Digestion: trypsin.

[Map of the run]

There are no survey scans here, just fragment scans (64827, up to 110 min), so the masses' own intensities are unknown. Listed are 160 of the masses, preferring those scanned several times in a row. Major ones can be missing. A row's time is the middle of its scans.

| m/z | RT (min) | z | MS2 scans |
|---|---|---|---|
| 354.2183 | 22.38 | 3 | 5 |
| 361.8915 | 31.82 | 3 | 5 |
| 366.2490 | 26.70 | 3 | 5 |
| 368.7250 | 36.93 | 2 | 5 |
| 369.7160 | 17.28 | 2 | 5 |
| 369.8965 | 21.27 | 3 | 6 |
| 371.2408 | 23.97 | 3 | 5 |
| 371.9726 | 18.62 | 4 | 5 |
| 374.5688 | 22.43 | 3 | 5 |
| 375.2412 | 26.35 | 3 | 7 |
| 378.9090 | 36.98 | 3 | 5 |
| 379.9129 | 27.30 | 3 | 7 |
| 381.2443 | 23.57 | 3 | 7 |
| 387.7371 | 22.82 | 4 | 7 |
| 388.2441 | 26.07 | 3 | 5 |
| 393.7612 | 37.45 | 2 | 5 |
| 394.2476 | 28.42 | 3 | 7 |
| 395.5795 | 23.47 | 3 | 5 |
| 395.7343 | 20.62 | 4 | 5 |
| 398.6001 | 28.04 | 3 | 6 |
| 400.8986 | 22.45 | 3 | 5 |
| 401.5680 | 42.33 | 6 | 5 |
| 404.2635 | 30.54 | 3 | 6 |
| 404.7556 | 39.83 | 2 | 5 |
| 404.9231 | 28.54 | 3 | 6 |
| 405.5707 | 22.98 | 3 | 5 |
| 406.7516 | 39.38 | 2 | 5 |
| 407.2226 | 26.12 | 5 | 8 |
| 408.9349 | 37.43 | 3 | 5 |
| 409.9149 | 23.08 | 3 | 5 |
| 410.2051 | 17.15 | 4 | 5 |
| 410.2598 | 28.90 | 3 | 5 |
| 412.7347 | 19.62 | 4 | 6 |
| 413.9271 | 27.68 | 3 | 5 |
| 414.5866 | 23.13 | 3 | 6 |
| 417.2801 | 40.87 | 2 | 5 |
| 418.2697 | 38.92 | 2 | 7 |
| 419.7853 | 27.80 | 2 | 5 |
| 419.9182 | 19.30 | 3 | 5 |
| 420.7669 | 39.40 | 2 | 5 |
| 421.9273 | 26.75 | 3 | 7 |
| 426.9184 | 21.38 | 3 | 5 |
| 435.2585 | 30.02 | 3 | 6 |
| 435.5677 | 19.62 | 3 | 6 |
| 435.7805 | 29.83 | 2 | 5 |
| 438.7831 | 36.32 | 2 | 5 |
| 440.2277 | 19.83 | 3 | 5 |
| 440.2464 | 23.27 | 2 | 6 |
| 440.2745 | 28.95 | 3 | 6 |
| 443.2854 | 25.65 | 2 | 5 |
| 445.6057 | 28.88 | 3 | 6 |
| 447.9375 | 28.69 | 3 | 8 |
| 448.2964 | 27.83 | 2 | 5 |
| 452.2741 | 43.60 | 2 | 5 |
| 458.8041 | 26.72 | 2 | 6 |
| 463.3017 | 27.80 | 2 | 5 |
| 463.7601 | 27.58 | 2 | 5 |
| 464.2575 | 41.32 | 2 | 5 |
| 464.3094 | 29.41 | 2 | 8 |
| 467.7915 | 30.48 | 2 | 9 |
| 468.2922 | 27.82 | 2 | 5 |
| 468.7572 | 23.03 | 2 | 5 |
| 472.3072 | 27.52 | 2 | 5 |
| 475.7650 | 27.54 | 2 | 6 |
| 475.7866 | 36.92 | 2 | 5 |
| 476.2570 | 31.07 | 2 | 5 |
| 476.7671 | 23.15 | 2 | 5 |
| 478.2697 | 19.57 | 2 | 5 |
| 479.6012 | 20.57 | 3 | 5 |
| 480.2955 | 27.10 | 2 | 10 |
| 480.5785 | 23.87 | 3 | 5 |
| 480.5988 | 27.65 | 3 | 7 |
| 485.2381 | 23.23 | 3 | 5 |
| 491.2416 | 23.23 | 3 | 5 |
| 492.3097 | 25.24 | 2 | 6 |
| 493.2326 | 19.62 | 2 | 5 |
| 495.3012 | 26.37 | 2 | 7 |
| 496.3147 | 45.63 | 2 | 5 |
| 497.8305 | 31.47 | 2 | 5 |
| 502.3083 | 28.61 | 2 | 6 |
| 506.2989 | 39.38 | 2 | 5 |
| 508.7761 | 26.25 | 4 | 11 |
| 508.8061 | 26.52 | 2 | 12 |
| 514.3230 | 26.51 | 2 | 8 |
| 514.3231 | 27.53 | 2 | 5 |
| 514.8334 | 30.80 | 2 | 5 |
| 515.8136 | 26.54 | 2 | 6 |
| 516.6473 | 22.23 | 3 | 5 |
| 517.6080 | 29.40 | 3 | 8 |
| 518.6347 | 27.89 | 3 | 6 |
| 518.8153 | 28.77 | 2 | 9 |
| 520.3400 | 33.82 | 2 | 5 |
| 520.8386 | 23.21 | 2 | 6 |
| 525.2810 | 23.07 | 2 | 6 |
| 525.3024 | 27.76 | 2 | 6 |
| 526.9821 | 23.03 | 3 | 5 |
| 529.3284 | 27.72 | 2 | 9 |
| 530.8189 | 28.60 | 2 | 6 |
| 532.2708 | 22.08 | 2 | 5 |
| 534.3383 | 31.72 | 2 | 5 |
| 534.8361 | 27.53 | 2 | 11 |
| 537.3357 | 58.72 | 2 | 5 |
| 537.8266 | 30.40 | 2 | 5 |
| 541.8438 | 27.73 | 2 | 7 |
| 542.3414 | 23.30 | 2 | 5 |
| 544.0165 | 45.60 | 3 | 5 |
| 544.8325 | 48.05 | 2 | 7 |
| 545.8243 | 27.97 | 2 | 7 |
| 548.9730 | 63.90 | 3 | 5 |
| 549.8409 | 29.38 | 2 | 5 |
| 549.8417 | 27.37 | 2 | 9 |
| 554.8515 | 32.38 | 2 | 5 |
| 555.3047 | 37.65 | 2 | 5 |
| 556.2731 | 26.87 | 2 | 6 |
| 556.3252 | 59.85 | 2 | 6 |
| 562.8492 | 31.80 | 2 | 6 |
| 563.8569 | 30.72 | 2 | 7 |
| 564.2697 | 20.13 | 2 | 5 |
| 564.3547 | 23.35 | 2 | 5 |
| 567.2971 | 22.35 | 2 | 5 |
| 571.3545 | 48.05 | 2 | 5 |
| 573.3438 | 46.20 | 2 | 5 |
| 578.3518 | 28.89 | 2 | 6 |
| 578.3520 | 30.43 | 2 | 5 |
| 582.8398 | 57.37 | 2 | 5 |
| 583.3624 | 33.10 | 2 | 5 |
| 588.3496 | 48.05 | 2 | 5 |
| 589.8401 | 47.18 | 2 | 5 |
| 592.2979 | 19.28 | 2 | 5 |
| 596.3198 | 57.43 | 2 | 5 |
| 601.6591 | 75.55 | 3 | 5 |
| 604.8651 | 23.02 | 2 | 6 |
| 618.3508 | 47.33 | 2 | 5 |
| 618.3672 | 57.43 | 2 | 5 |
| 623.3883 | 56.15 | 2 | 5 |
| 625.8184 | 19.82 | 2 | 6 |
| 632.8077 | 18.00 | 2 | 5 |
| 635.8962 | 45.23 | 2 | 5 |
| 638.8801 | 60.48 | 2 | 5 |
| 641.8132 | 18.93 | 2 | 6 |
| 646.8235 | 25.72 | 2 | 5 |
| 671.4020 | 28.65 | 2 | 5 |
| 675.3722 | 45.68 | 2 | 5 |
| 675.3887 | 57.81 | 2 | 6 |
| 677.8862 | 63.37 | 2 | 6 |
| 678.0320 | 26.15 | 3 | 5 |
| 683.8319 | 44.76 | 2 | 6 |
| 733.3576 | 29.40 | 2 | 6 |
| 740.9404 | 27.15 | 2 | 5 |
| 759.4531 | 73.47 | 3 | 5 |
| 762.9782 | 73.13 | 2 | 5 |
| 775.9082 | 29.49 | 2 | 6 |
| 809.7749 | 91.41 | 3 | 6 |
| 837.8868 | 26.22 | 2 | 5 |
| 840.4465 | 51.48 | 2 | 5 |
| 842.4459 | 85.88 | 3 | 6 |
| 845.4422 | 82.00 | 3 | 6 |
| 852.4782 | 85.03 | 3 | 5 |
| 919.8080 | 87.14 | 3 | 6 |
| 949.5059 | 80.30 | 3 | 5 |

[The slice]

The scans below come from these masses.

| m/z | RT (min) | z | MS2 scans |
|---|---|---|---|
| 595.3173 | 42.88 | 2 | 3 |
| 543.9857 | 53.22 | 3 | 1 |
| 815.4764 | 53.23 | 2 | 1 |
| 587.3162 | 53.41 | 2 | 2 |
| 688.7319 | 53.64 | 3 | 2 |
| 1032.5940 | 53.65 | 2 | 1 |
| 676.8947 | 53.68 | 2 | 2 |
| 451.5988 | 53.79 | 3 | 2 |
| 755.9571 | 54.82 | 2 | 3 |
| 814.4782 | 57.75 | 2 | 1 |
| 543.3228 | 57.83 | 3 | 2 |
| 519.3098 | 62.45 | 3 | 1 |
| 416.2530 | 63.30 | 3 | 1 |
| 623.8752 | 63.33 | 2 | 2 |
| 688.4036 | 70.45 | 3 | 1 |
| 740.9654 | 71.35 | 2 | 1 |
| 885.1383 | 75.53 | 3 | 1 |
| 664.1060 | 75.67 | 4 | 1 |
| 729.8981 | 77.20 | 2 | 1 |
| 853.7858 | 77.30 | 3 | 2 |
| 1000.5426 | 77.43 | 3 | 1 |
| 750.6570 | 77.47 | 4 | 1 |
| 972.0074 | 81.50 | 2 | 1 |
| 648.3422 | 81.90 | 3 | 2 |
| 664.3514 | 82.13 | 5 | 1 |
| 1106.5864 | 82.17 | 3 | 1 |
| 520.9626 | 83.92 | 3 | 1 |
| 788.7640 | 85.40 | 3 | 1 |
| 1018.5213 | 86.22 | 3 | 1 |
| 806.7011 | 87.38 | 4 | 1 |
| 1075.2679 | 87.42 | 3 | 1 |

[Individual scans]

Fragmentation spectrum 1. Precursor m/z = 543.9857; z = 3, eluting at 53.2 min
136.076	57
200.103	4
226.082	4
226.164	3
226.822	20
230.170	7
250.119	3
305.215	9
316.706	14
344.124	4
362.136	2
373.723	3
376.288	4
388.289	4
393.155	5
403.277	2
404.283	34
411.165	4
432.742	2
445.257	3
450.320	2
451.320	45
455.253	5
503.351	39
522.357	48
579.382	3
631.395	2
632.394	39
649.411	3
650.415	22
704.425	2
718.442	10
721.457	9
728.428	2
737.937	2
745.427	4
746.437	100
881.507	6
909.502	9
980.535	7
Annotated peaks:
  136.076 imm(Y)
  200.103 internal AQ
  226.164 y1 2+
  305.215 whole tag
  376.288 a1
  404.283 b1
  451.320 y1
  503.351 b2
  522.357 y2
  632.394 b3
  650.415 y3
  704.425 y4-NH3
  718.442 a4
  721.457 y4
  728.428 b4-H2O
  746.437 b4
  881.507 a5
  909.502 b5
  980.535 b6
Likeliest peptide: [TMTpro]-VVENYAQAK[TMTpro] 0.99

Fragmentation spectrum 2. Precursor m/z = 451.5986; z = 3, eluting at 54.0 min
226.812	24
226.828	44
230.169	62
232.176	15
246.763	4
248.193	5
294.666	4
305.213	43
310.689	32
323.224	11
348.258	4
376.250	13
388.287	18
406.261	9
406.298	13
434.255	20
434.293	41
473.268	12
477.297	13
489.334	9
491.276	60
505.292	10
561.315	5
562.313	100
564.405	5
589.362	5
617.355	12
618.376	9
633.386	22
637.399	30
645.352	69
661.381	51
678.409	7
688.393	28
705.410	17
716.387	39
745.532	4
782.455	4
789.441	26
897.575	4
Annotated peaks:
  305.213 whole tag
  310.689 y2-NH3 2+
  406.261 a1
  434.255 b1
  434.293 y1-NH3
  473.268 b2-H2O
  491.276 b2
  617.355 a4
  637.399 y2
  645.352 b4
  688.393 a5
  716.387 b5
Likeliest peptide: [TMTpro]-EGPGAWK[TMTpro] 0.95

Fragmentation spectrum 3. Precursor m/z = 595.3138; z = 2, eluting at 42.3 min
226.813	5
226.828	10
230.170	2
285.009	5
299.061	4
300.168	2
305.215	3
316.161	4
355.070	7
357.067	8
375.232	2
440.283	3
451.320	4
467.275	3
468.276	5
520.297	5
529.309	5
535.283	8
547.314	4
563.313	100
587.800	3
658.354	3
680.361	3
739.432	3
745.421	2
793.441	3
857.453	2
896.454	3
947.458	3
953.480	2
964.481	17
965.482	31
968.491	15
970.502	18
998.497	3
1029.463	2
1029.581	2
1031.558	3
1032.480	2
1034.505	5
Annotated peaks:
  305.215 whole tag
  316.161 y3-NH3
  440.283 a1
  468.276 b1
  529.309 y5-CH4SO
  563.313 precursor-CH4SO 2+
  658.354 y6-CH4SO
  680.361 b3-CH4SO
  793.441 b4-CH4SO
  857.453 b4
Likeliest peptide: [TMTpro]-YEM[Oxidation]ITGR 0.90

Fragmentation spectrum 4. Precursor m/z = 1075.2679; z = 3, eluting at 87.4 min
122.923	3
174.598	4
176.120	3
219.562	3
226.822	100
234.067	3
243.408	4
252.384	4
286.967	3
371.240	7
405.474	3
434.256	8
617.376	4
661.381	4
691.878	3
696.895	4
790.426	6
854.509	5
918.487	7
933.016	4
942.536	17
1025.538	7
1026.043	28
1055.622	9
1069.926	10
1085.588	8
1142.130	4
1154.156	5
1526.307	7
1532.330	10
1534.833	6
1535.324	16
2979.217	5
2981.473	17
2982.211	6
Annotated peaks:
  371.240 y3
  434.256 b1
  617.376 y5
  661.381 b3
  790.426 b4
  854.509 y12 2+
  918.487 b5
  942.536 y8
  1055.622 y9
Likeliest peptide: [TMTpro]-ELNEQLEENLGYK[TMTpro]LPVEFVPVR 0.90

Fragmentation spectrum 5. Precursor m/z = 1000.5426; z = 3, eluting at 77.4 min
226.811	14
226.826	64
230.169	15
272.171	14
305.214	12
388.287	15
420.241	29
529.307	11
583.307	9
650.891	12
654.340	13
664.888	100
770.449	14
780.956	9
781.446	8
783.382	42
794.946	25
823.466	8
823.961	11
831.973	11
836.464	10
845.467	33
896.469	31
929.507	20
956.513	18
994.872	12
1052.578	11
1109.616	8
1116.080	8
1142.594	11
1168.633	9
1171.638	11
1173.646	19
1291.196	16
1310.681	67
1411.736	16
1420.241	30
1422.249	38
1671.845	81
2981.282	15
Annotated peaks:
  272.171 y2
  305.214 whole tag
  420.241 b1
  529.307 y5
  583.307 b2
  654.340 b3
  664.888 b6 2+
  770.449 y7
  783.382 b4
  794.946 b8 2+
  836.464 b9-H2O 2+
  845.467 b9 2+
  896.469 b5
  929.507 b11 2+
  956.513 y9
  994.872 precursor-NH3 3+
  1052.578 y16 2+
  1142.594 y10
  1173.646 y18 2+
  1310.681 y12
  1411.736 y13
  1671.845 y15
Likeliest peptide: [TMTpro]-DYAEIK[TMTpro]PYTPAWGEQITGVPR 0.99

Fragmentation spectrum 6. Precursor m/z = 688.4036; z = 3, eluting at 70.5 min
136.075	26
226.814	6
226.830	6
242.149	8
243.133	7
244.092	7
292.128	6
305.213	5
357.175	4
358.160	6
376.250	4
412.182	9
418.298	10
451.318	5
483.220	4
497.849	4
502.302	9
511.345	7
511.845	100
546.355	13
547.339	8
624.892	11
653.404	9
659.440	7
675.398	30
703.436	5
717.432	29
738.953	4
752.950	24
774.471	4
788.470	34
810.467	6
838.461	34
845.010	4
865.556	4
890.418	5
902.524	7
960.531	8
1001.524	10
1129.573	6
Annotated peaks:
  242.149 y2-H2O
  243.133 y2-NH3
  244.092 internal DQ
  305.213 whole tag
  357.175 y3-H2O
  358.160 y3-NH3
  376.250 b1
  412.182 internal PEGQ
  483.220 internal PEGQA
  511.845 b4 2+
  624.892 b6 2+
  653.404 b7 2+
  717.432 b8 2+
  752.950 b9 2+
  788.470 b10 2+
  845.010 b11 2+
  902.524 b12 2+
Likeliest peptide: [TMTpro]-ATLK[TMTpro]PEGQAALDQL 0.99

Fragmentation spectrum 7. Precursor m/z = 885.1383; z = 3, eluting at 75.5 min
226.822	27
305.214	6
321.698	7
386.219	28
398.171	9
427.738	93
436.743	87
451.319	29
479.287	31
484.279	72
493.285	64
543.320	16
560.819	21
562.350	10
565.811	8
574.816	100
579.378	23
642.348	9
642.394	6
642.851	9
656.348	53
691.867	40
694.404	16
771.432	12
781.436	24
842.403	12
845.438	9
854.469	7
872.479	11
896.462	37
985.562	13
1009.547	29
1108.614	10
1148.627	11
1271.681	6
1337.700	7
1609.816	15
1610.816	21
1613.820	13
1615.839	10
Annotated peaks:
  305.214 whole tag
  321.698 b3 2+
  386.219 b4 2+
  398.171 internal YYA
  427.738 b5-H2O 2+
  436.743 b5 2+
  451.319 y1
  484.279 b6-H2O 2+
  493.285 b6 2+
  543.320 b2
  562.350 y2-NH3
  565.811 b7-H2O 2+
  574.816 b7 2+
  579.378 y2
  642.394 b3
  656.348 b8 2+
  691.867 b9 2+
  694.404 y3
  771.432 b4
  781.436 y4
  854.469 b5-H2O
  872.479 b5
  896.462 y5
  985.562 b6
  1009.547 y6
  1108.614 y7
  1148.627 b7
  1271.681 y8
Likeliest peptide: [TMTpro]-THVETIYYAYVLDSDQK[TMTpro] 0.99

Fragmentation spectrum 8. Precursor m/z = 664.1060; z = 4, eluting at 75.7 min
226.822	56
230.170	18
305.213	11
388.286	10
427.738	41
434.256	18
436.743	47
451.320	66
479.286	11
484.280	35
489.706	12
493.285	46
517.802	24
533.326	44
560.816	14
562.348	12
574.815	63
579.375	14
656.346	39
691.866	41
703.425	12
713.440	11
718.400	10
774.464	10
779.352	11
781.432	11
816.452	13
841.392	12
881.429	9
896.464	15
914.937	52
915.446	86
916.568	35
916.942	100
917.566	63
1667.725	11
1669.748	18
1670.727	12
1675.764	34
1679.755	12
The same neutral mass as scan 7, in a different charge state and at about the same time. Shared peaks include that scan's b6 2+, b7 2+, b8 2+, b9 2+, y1, y2, y4 and y5.
Annotated peaks:
  305.213 whole tag
  427.738 b5-H2O 2+
  436.743 b5 2+
  451.320 y1
  484.280 b6-H2O 2+
  493.285 b6 2+
  562.348 y2-NH3
  574.815 b7 2+
  579.375 y2
  656.346 b8 2+
  691.866 b9 2+
  781.432 y4
  896.464 y5
Likeliest peptide: [TMTpro]-THVETIYYAYVLDSDQK[TMTpro] 0.99

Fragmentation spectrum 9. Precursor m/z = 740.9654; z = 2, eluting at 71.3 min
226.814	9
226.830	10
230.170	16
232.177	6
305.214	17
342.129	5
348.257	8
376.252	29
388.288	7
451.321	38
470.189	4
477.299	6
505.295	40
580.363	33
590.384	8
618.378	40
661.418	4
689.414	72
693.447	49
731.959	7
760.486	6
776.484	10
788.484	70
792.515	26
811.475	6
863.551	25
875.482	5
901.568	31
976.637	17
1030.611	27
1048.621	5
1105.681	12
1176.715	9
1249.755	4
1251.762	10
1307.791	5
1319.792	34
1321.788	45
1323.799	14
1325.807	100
Annotated peaks:
  305.214 whole tag
  348.257 a1
  376.252 b1
  451.321 y1
  477.299 a2
  505.295 b2
  580.363 y2
  590.384 a3
  618.378 b3
  661.418 a4
  689.414 b4
  693.447 y3
  731.959 precursor-H2O 2+
  760.486 a5
  788.484 b5
  792.515 y4
  863.551 y5
  901.568 b6
  976.637 y6
  1030.611 b7
  1105.681 y7
Likeliest peptide: [TMTpro]-AELAVLEK[TMTpro] 0.99

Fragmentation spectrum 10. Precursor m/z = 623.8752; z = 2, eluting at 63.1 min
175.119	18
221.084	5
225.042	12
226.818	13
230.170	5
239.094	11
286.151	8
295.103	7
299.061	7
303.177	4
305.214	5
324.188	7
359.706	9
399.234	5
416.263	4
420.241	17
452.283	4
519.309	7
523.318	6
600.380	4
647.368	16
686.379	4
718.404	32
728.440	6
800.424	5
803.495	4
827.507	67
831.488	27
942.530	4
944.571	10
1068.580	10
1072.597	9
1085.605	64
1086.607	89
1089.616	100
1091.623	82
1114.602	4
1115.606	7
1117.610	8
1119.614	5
Annotated peaks:
  175.119 y1
  286.151 y2-NH3
  303.177 y2
  305.214 whole tag
  399.234 y3-NH3
  416.263 y3
  420.241 b1
  519.309 b2
  600.380 y5
  647.368 b3
  718.404 b4
  728.440 y6
  803.495 a5
  827.507 y7
  831.488 b5
  944.571 b6
Likeliest peptide: [TMTpro]-DVQALLQR 0.99

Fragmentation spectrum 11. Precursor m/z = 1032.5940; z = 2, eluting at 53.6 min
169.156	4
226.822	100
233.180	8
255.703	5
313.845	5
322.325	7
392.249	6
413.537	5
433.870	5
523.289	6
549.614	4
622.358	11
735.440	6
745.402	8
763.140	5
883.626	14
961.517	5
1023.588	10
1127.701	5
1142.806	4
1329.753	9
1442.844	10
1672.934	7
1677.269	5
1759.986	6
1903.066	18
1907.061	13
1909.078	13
Annotated peaks:
  392.249 b1
  523.289 b2
  622.358 b3
  735.440 b4
  883.626 y2
  1023.588 precursor-H2O 2+
  1127.701 y4
  1329.753 y6
  1442.844 y7
  1672.934 y9
Likeliest peptide: [TMTpro]-SMVISDEDK[TMTpro]K[TMTpro] 0.99

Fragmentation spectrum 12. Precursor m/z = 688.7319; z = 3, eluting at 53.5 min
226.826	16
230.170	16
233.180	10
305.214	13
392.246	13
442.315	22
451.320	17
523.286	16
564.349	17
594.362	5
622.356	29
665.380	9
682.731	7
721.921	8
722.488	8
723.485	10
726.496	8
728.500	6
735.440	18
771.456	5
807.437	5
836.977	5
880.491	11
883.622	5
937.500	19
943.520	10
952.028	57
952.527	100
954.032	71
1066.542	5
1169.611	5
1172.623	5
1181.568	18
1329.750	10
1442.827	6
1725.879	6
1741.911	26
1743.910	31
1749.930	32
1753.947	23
Same neutral mass as scan 11, at another charge and at about the same time. Recurring here: scan 11's b1, b2, b3, b4, y2, y6 and y7.
Annotated peaks:
  305.214 whole tag
  392.246 b1
  442.315 y2 2+
  451.320 y1
  523.286 b2
  564.349 y4 2+
  594.362 a3
  622.356 b3
  665.380 y6 2+
  682.731 precursor-H2O 3+
  721.921 y7 2+
  735.440 b4
  771.456 y8 2+
  807.437 b9 2+
  836.977 y9 2+
  883.622 y2
  937.500 b6
  1066.542 b7
  1181.568 b8
  1329.750 y6
  1442.827 y7
Likeliest peptide: [TMTpro]-SMVISDEDK[TMTpro]K[TMTpro] 0.99

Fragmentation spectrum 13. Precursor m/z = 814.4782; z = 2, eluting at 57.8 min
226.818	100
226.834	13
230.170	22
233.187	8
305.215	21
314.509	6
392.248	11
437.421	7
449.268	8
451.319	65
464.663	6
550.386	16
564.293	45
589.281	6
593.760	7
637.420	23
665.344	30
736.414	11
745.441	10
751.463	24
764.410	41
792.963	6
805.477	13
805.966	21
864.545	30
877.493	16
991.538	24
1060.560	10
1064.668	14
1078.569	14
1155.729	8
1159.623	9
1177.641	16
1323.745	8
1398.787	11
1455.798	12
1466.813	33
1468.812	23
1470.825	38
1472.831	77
Annotated peaks:
  305.215 whole tag
  392.248 b1
  449.268 b2
  451.319 y1
  550.386 y2
  564.293 b3
  637.420 y3
  665.344 b4
  736.414 a5
  751.463 y4
  764.410 b5
  805.477 precursor-H2O 2+
  805.966 precursor-NH3 2+
  864.545 y5
  877.493 b6
  991.538 b7
  1060.560 b8-H2O
  1064.668 y7
  1078.569 b8
  1159.623 b9-H2O
  1177.641 b9
Likeliest peptide: [TMTpro]-SGDTVLNSVK[TMTpro] 0.99

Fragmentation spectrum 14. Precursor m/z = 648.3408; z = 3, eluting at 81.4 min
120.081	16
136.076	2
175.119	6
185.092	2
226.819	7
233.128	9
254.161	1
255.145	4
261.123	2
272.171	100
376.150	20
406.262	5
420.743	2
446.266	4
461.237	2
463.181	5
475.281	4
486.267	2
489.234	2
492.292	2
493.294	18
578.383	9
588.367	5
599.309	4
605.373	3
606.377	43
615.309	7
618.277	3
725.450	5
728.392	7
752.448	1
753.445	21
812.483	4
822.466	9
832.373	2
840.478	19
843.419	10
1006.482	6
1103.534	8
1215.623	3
Annotated peaks:
  120.081 imm(F)
  136.076 imm(Y)
  175.119 y1
  185.092 internal SP
  233.128 internal PY-CO
  254.161 y2-H2O
  255.145 y2-NH3
  261.123 internal PY
  272.171 y2
  376.150 internal PYD
  406.262 b1
  463.181 internal SPYD
  475.281 b2-H2O
  486.267 y4
  489.234 internal PYDI
  493.294 b2
  578.383 a3
  588.367 b3-H2O
  606.377 b3
  615.309 y5
  618.277 internal PYDIE
  725.450 a4
  728.392 y6
  753.445 b4
  812.483 a5
  822.466 b5-H2O
  840.478 b5
  843.419 y7
  1006.482 y8
  1103.534 y9
  1215.623 b8
Likeliest peptide: [TMTpro]-TSLFSPYDIEVDPR 0.99

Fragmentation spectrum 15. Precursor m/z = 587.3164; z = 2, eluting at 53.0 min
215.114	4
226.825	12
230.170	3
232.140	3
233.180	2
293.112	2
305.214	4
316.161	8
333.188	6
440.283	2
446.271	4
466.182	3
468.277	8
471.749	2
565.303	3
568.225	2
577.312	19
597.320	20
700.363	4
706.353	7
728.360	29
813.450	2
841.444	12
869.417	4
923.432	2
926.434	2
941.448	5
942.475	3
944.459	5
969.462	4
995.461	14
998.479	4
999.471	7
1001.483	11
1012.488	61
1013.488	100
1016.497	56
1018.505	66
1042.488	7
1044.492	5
Annotated peaks:
  215.114 y2-NH3
  232.140 y2
  305.214 whole tag
  316.161 y3-NH3
  333.188 y3
  440.283 a1
  446.271 y4
  468.277 b1
  577.312 y5
  597.320 b2
  700.363 a3
  706.353 y6
  728.360 b3
  813.450 a4
  841.444 b4
Likeliest peptide: [TMTpro]-YEMITGR 0.99

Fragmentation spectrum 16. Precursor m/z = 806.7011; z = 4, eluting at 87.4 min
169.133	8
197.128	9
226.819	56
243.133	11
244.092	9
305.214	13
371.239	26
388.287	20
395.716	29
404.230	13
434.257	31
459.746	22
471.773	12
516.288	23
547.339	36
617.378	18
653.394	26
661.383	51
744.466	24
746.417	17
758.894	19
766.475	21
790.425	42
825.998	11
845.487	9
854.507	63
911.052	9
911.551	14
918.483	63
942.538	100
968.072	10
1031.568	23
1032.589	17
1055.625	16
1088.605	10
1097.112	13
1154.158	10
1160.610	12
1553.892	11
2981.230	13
The same neutral mass as scan 4, at another charge and at about the same time. Recurring here: scan 4's b3, b4, b5, y3, y5, y8, y9 and y12 2+.
Annotated peaks:
  169.133 internal PV-CO
  197.128 internal PV
  243.133 internal LE
  244.092 internal NE
  305.214 whole tag
  371.239 y3
  434.257 b1
  471.773 y8 2+
  547.339 b2
  617.378 y5
  653.394 internal GYK[TMTpro]
  661.383 b3
  744.466 y10 2+
  746.417 y6
  766.475 internal LGYK[TMTpro]
  790.425 b4
  825.998 y11 2+
  845.487 y7
  854.507 y12 2+
  911.052 y13 2+
  911.551 y13 2+ isotope
  918.483 b5
  942.538 y8
  968.072 y14 2+
  1031.568 b6
  1032.589 y15 2+
  1055.625 y9
  1088.605 y16-NH3 2+
  1097.112 y16 2+
  1160.610 b7
Likeliest peptide: [TMTpro]-ELNEQLEENLGYK[TMTpro]LPVEFVPVR 0.99

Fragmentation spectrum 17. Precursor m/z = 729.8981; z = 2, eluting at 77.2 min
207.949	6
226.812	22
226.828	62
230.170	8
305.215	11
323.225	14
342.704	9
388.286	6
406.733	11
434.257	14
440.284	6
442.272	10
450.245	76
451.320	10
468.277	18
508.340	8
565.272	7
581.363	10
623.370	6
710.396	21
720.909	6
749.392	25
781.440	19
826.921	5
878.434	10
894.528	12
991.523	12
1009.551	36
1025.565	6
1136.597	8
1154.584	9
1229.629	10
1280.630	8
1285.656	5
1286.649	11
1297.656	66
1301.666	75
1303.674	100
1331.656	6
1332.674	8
Annotated peaks:
  305.215 whole tag
  440.284 a1
  450.245 y3
  468.277 b1
  565.272 y4
  581.363 b2
  710.396 b3
  749.392 y6
  781.440 b4
  878.434 y7
  894.528 b5
  991.523 y8
  1009.551 b6
Likeliest peptide: [TMTpro]-YLEALDFQR 0.99

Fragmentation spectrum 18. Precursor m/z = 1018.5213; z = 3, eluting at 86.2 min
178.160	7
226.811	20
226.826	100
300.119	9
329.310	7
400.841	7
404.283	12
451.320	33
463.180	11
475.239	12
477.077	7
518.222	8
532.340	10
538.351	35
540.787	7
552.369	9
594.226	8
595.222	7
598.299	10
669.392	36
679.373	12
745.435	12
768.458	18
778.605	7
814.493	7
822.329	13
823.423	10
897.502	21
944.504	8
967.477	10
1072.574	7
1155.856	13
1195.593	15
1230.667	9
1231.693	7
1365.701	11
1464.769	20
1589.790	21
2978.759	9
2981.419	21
Annotated peaks:
  300.119 internal PSD
  404.283 b1
  451.320 y1
  463.180 internal PSDY
  532.340 b2
  538.351 y2
  594.226 internal PSDYM
  669.392 y3
  679.373 b3
  768.458 y4
  823.423 b5
  897.502 y5
  967.477 b7
  1195.593 b9
  1230.667 b10-CH4SO
  1365.701 b11
  1464.769 b12
  1589.790 y11
Likeliest peptide: [TMTpro]-VQM[Oxidation]GSSGIDVAVPSDYMVEVMSK[TMTpro] 0.99

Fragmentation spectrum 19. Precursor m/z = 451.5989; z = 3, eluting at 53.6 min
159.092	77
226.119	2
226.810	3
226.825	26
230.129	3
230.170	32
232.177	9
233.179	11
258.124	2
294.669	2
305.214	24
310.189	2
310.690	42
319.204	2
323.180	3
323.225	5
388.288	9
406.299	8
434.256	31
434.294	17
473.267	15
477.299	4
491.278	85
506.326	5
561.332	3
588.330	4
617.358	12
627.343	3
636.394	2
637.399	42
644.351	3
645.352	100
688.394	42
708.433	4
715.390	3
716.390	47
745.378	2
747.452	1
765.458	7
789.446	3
The same precursor as scan 2 and at about the same time. The peaks in common include that scan's b1, b2, b4, b5 and y2.
Annotated peaks:
  159.092 imm(W)
  226.119 internal PGA
  230.129 internal AW-CO
  258.124 internal AW
  305.214 whole tag
  310.690 y2-NH3 2+
  319.204 y2 2+
  434.256 b1
  434.294 y1-NH3
  473.267 b2-H2O
  491.278 b2
  588.330 b3
  617.358 a4
  627.343 b4-H2O
  637.399 y2
  645.352 b4
  688.394 a5
  708.433 y3
  716.390 b5
  747.452 y4-H2O
  765.458 y4
Likeliest peptide: [TMTpro]-EGPGAWK[TMTpro] 0.99

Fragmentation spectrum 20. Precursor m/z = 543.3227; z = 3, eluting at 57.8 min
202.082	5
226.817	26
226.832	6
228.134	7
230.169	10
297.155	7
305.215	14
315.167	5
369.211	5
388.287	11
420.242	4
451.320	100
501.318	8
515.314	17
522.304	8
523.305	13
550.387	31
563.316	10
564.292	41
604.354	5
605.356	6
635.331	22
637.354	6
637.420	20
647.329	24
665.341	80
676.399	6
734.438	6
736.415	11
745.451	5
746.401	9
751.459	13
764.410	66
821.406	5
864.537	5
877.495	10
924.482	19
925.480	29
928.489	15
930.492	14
The same neutral mass as scan 13, in a different charge state and at about the same time. Recurring here: that scan's b3, b4, b5, b6, y1, y2, y3 and y4.
Annotated peaks:
  202.082 internal NS
  228.134 internal LN
  297.155 internal LNS-H2O
  305.215 whole tag
  315.167 internal LNS
  451.320 y1
  550.387 y2
  564.292 b3
  637.420 y3
  647.329 b4-H2O
  665.341 b4
  734.438 y4-NH3
  736.415 a5
  746.401 b5-H2O
  751.459 y4
  764.410 b5
  877.495 b6
Likeliest peptide: [TMTpro]-SGDTVLNSVK[TMTpro] 0.99

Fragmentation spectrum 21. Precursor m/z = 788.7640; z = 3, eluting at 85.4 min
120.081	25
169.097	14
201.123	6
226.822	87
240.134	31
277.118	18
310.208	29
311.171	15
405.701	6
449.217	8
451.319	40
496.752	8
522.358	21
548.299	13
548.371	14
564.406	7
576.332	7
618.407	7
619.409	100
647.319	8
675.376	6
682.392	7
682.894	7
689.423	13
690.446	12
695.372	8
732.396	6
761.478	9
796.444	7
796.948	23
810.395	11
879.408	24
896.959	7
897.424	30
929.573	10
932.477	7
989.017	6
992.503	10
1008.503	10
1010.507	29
Annotated peaks:
  120.081 imm(F)
  240.134 internal AAP
  310.208 y3 2+
  311.171 internal AAPA
  451.319 y1
  522.358 y2
  619.409 y3
  690.446 y4
  732.396 b7
  761.478 y5
  929.573 y7
  1008.503 b9
Likeliest peptide: TGSLIM[Oxidation]IFEVEGAAPAAAPAK[TMTpro] 0.90

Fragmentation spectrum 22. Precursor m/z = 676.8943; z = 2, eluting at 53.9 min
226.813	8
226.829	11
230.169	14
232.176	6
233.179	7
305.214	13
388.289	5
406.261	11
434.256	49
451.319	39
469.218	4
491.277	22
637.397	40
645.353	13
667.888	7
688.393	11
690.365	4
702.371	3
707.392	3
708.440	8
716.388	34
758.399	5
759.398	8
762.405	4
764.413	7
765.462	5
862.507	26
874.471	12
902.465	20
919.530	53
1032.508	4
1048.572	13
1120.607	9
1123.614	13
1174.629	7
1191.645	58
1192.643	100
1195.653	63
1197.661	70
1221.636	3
The same neutral mass as scan 2, in a different charge state and at about the same time. Recurring here: that scan's b1, b2, b4, b5 and y2.
Annotated peaks:
  305.214 whole tag
  406.261 a1
  434.256 b1
  451.319 y1
  491.277 b2
  637.397 y2
  645.353 b4
  667.888 precursor-H2O 2+
  688.393 a5
  708.440 y3
  716.388 b5
  765.462 y4
  862.507 y5
  874.471 a6
  902.465 b6
  919.530 y6
Likeliest peptide: [TMTpro]-EGPGAWK[TMTpro] 0.99

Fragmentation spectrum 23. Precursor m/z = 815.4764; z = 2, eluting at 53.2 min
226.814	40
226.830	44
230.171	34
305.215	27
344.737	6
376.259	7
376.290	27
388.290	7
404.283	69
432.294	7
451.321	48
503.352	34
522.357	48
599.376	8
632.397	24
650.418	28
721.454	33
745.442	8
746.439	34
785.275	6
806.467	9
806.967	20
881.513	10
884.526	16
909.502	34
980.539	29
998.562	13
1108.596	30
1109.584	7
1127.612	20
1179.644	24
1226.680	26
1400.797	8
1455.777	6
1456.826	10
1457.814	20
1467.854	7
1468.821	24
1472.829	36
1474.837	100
The same neutral mass as scan 1, at another charge and at about the same time. Recurring here: scan 1's b3, b4, b5, b6, y1, y2, y3 and y4.
Annotated peaks:
  305.215 whole tag
  376.290 a1
  404.283 b1
  451.321 y1
  503.352 b2
  522.357 y2
  632.397 b3
  650.418 y3
  721.454 y4
  746.439 b4
  806.467 precursor-H2O 2+
  806.967 precursor-NH3 2+
  881.513 a5
  884.526 y5
  909.502 b5
  980.539 b6
  998.562 y6
  1108.596 b7
  1109.584 y7-H2O
  1127.612 y7
  1179.644 b8
  1226.680 y8
Likeliest peptide: [TMTpro]-VVENYAQAK[TMTpro] 0.99

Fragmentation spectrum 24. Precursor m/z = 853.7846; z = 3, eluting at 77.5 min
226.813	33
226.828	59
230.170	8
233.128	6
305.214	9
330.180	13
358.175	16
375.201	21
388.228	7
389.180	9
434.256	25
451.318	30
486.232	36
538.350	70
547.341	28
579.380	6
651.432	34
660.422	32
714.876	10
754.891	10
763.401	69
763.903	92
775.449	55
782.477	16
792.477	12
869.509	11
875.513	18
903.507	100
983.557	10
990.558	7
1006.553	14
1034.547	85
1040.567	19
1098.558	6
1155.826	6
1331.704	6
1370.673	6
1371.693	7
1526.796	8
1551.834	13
Annotated peaks:
  305.214 whole tag
  358.175 internal PPY
  389.180 internal PYQ
  434.256 b1
  451.318 y1
  486.232 internal PPYQ
  538.350 y2
  547.341 b2
  651.432 y3
  660.422 b3
  714.876 y11 2+
  754.891 y12-NH3 2+
  763.401 y12 2+
  763.903 y12 2+ isotope
  775.449 b4
  782.477 y4
  869.509 y5
  875.513 a5
  903.507 b5
  983.557 y7
  1006.553 a6
  1034.547 b6
  1040.567 y8
  1331.704 y10
Likeliest peptide: [TMTpro]-EILDQMPPYQGGGSMISK[TMTpro] 0.99

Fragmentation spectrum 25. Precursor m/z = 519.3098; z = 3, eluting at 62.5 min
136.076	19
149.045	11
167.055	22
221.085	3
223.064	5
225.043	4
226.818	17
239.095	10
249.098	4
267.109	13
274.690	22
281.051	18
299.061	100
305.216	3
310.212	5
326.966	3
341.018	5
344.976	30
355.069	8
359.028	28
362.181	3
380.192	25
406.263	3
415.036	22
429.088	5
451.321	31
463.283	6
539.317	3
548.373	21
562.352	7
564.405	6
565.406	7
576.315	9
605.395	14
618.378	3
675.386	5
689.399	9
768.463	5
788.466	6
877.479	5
Annotated peaks:
  136.076 imm(Y)
  249.098 b2-H2O
  267.109 b2
  274.690 y2 2+
  305.216 whole tag
  310.212 internal IPV
  362.181 b3-H2O
  380.192 b3
  451.321 y1
  548.373 y2
  576.315 b5
  605.395 y3
  689.399 b6
  768.463 y4
  788.466 b7
Likeliest peptide: EHIPVLVYGPK[TMTpro] 0.99

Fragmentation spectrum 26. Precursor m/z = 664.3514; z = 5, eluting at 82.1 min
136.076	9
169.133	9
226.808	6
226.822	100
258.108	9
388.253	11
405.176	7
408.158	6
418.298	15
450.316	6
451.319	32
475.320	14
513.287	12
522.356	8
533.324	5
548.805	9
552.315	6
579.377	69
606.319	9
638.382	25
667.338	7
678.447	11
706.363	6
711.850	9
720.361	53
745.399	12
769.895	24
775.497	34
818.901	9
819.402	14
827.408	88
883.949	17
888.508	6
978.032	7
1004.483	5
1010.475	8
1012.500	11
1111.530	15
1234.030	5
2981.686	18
Annotated peaks:
  258.108 internal QE
  388.253 y5 2+
  405.176 internal QEF
  408.158 internal EFM
  418.298 b1
  451.319 y1
  513.287 b7 2+
  522.356 y2
  548.805 b8 2+
  579.377 y3
  606.319 b9 2+
  678.447 y4
  711.850 b11-NH3 2+
  720.361 b11 2+
  769.895 b12 2+
  775.497 y5
  818.901 b13-NH3 2+
  819.402 b13-NH3 2+ isotope
  827.408 b13 2+
  883.949 b14 2+
  888.508 b6
  1012.500 b16 2+
Likeliest peptide: [TMTpro]-IINGGEHADNNVDIQEFMIQPVGAK[TMTpro] 0.99

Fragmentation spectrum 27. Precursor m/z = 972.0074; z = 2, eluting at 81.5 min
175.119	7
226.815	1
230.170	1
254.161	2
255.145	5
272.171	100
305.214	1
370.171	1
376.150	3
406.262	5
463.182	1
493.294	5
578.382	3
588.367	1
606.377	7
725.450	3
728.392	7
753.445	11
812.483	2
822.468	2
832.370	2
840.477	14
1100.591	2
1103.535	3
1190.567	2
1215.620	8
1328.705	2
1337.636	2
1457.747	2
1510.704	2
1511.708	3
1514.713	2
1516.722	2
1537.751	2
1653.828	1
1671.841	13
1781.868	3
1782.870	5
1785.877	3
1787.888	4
Same neutral mass as scan 14, in a different charge state and at about the same time. Shared peaks include that scan's b3, b4, b5, b8, y1, y2, y6 and y9.
Annotated peaks:
  175.119 y1
  254.161 y2-H2O
  255.145 y2-NH3
  272.171 y2
  305.214 whole tag
  370.171 y3-NH3
  376.150 internal PYD
  406.262 b1
  463.182 internal SPYD
  493.294 b2
  578.382 a3
  588.367 b3-H2O
  606.377 b3
  725.450 a4
  728.392 y6
  753.445 b4
  812.483 a5
  822.468 b5-H2O
  840.477 b5
  1100.591 b7
  1103.535 y9
  1190.567 y10
  1215.620 b8
  1328.705 b9
  1337.636 y11
  1457.747 b10
  1537.751 y13
  1653.828 b12-H2O
  1671.841 b12
Likeliest peptide: [TMTpro]-TSLFSPYDIEVDPR 0.99

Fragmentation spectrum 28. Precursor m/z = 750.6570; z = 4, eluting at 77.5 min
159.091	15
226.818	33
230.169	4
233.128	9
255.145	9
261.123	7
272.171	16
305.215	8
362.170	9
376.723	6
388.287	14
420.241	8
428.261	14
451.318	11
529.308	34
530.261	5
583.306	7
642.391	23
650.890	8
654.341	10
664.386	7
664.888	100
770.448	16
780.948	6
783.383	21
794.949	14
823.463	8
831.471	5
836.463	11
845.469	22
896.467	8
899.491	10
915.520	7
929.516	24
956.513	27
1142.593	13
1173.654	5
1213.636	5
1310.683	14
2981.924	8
The same neutral mass as scan 5, in a different charge state and at about the same time. The peaks in common include scan 5's b9 2+, b11 2+, y2, y5, y7, y9, y10 and y12.
Annotated peaks:
  159.091 imm(W)
  233.128 internal PY-CO
  255.145 y2-NH3
  261.123 internal PY
  272.171 y2
  305.215 whole tag
  362.170 internal PYT
  376.723 y7-H2O 2+
  420.241 b1
  428.261 y4
  529.308 y5
  530.261 internal PYTPA
  583.306 b2
  642.391 y6
  654.341 b3
  664.888 b6 2+
  770.448 y7
  783.383 b4
  794.949 b8 2+
  836.463 b9-H2O 2+
  845.469 b9 2+
  896.467 b5
  899.491 y8
  929.516 b11 2+
  956.513 y9
  1142.593 y10
  1213.636 y11
  1310.683 y12
Likeliest peptide: [TMTpro]-DYAEIK[TMTpro]PYTPAWGEQITGVPR 0.99

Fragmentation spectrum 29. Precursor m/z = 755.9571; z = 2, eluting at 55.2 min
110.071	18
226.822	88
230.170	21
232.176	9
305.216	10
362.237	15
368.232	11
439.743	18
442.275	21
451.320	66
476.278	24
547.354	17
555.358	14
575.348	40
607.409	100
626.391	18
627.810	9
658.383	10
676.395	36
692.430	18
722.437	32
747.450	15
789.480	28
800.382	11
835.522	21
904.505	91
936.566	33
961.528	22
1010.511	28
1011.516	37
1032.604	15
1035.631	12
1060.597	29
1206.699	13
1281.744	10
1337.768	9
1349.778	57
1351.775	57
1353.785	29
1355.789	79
Annotated peaks:
  305.216 whole tag
  362.237 b1
  451.320 y1
  476.278 b2
  547.354 a3
  575.348 b3
  607.409 y3
  658.383 b4-H2O
  676.395 b4
  722.437 y4
  747.450 precursor-NH3 2+
  789.480 b5
  835.522 y5
  904.505 b6
  936.566 y6
  961.528 b7
  1032.604 a8
  1035.631 y7
  1060.597 b8
Likeliest peptide: [TMTpro]-GNVTIN[Deamidated]GVK[TMTpro] 0.99

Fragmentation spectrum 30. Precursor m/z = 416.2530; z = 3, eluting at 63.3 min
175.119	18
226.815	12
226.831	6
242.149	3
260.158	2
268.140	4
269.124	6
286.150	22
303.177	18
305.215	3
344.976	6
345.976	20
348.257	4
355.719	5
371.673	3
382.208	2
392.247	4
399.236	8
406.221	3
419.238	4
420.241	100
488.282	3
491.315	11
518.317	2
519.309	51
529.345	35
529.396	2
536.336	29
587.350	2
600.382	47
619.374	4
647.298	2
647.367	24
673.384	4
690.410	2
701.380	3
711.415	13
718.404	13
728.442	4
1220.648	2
Same neutral mass as scan 10, in a different charge state and at about the same time. The peaks in common include scan 10's b1, b2, b3, b4, y1, y2, y5 and y6.
Annotated peaks:
  175.119 y1
  242.149 internal LQ
  286.150 y2-NH3
  303.177 y2
  305.215 whole tag
  392.247 a1
  399.236 y3-NH3
  420.241 b1
  491.315 a2
  519.309 b2
  529.345 y4
  600.382 y5
  619.374 a3
  647.367 b3
  690.410 a4
  701.380 b4-NH3
  711.415 y6-NH3
  718.404 b4
  728.442 y6
Likeliest peptide: [TMTpro]-DVQALLQR 0.99

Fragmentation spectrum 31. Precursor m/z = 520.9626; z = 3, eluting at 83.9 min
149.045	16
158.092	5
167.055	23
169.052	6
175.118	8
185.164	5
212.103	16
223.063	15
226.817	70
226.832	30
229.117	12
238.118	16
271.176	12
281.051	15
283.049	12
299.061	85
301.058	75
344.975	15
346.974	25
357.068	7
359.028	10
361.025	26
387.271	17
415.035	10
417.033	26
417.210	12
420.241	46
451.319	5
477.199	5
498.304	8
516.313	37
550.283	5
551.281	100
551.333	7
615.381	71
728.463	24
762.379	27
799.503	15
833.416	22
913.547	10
Annotated peaks:
  158.092 y1-NH3
  175.118 y1
  212.103 internal PN
  229.117 internal VE
  271.176 y2-NH3
  387.271 y3
  420.241 b1
  498.304 y4-H2O
  516.313 y4
  551.281 b2
  615.381 y5
  728.463 y6
  762.379 b4
  799.503 y7
  833.416 b5
  913.547 y8
Likeliest peptide: [TMTpro]-DMPNALVEVLR 0.99

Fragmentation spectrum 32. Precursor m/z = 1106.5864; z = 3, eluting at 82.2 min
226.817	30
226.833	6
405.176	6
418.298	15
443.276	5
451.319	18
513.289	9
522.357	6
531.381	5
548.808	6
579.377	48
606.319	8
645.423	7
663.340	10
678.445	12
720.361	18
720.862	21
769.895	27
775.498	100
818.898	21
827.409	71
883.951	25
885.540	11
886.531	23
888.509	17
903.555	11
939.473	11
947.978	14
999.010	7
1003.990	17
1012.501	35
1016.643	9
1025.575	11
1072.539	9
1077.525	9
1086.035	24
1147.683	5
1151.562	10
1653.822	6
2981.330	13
Same neutral mass as scan 26, at another charge and at about the same time. The peaks in common include that scan's b13 2+, b14 2+, b16 2+, y1, y2, y3, y4 and y5.
Annotated peaks:
  405.176 internal QEF
  418.298 b1
  451.319 y1
  513.289 b7 2+
  522.357 y2
  531.381 b2
  548.808 b8 2+
  579.377 y3
  606.319 b9 2+
  645.423 b3
  663.340 b10 2+
  678.445 y4
  720.361 b11 2+
  720.862 b11 2+ isotope
  769.895 b12 2+
  775.498 y5
  818.898 b13-NH3 2+
  827.409 b13 2+
  883.951 b14 2+
  886.531 y6-NH3
  888.509 b6
  903.555 y6
  939.473 b15-NH3 2+
  947.978 b15 2+
  1003.990 b16-NH3 2+
  1012.501 b16 2+
  1016.643 y7
  1025.575 b7
  1077.525 b17-NH3 2+
  1086.035 b17 2+
  1147.683 y8
  1151.562 b18 2+
  1653.822 b13
Likeliest peptide: [TMTpro]-IINGGEHADNNVDIQEFMIQPVGAK[TMTpro] 0.99

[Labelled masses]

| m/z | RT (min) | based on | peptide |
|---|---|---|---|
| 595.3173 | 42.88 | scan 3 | [TMTpro]-YEM[Oxidation]ITGR |
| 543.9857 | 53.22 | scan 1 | [TMTpro]-VVENYAQAK[TMTpro] |
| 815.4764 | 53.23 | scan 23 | [TMTpro]-VVENYAQAK[TMTpro] |
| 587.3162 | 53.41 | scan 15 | [TMTpro]-YEMITGR |
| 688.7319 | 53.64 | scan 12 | [TMTpro]-SMVISDEDK[TMTpro]K[TMTpro] |
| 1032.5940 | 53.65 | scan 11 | [TMTpro]-SMVISDEDK[TMTpro]K[TMTpro] |
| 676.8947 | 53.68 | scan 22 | [TMTpro]-EGPGAWK[TMTpro] |
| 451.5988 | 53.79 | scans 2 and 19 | [TMTpro]-EGPGAWK[TMTpro] |
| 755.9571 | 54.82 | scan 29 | [TMTpro]-GNVTIN[Deamidated]GVK[TMTpro] |
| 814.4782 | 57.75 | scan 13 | [TMTpro]-SGDTVLNSVK[TMTpro] |
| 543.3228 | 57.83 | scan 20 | [TMTpro]-SGDTVLNSVK[TMTpro] |
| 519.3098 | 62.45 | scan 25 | EHIPVLVYGPK[TMTpro] |
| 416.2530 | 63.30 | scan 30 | [TMTpro]-DVQALLQR |
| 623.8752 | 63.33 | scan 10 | [TMTpro]-DVQALLQR |
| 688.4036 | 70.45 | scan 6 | [TMTpro]-ATLK[TMTpro]PEGQAALDQL |
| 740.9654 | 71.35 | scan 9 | [TMTpro]-AELAVLEK[TMTpro] |
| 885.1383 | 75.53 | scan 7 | [TMTpro]-THVETIYYAYVLDSDQK[TMTpro] |
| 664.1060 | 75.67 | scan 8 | [TMTpro]-THVETIYYAYVLDSDQK[TMTpro] |
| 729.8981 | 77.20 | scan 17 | [TMTpro]-YLEALDFQR |
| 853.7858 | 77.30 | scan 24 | [TMTpro]-EILDQMPPYQGGGSMISK[TMTpro] |
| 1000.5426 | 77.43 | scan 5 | [TMTpro]-DYAEIK[TMTpro]PYTPAWGEQITGVPR |
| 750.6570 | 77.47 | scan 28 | [TMTpro]-DYAEIK[TMTpro]PYTPAWGEQITGVPR |
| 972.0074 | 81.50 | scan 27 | [TMTpro]-TSLFSPYDIEVDPR |
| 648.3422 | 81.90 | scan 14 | [TMTpro]-TSLFSPYDIEVDPR |
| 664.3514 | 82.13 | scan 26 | [TMTpro]-IINGGEHADNNVDIQEFMIQPVGAK[TMTpro] |
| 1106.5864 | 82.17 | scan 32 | [TMTpro]-IINGGEHADNNVDIQEFMIQPVGAK[TMTpro] |
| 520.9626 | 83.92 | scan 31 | [TMTpro]-DMPNALVEVLR |
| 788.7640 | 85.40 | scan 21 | TGSLIM[Oxidation]IFEVEGAAPAAAPAK[TMTpro] |
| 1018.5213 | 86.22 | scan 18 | [TMTpro]-VQM[Oxidation]GSSGIDVAVPSDYMVEVMSK[TMTpro] |
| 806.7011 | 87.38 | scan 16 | [TMTpro]-ELNEQLEENLGYK[TMTpro]LPVEFVPVR |
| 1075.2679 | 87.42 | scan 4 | [TMTpro]-ELNEQLEENLGYK[TMTpro]LPVEFVPVR |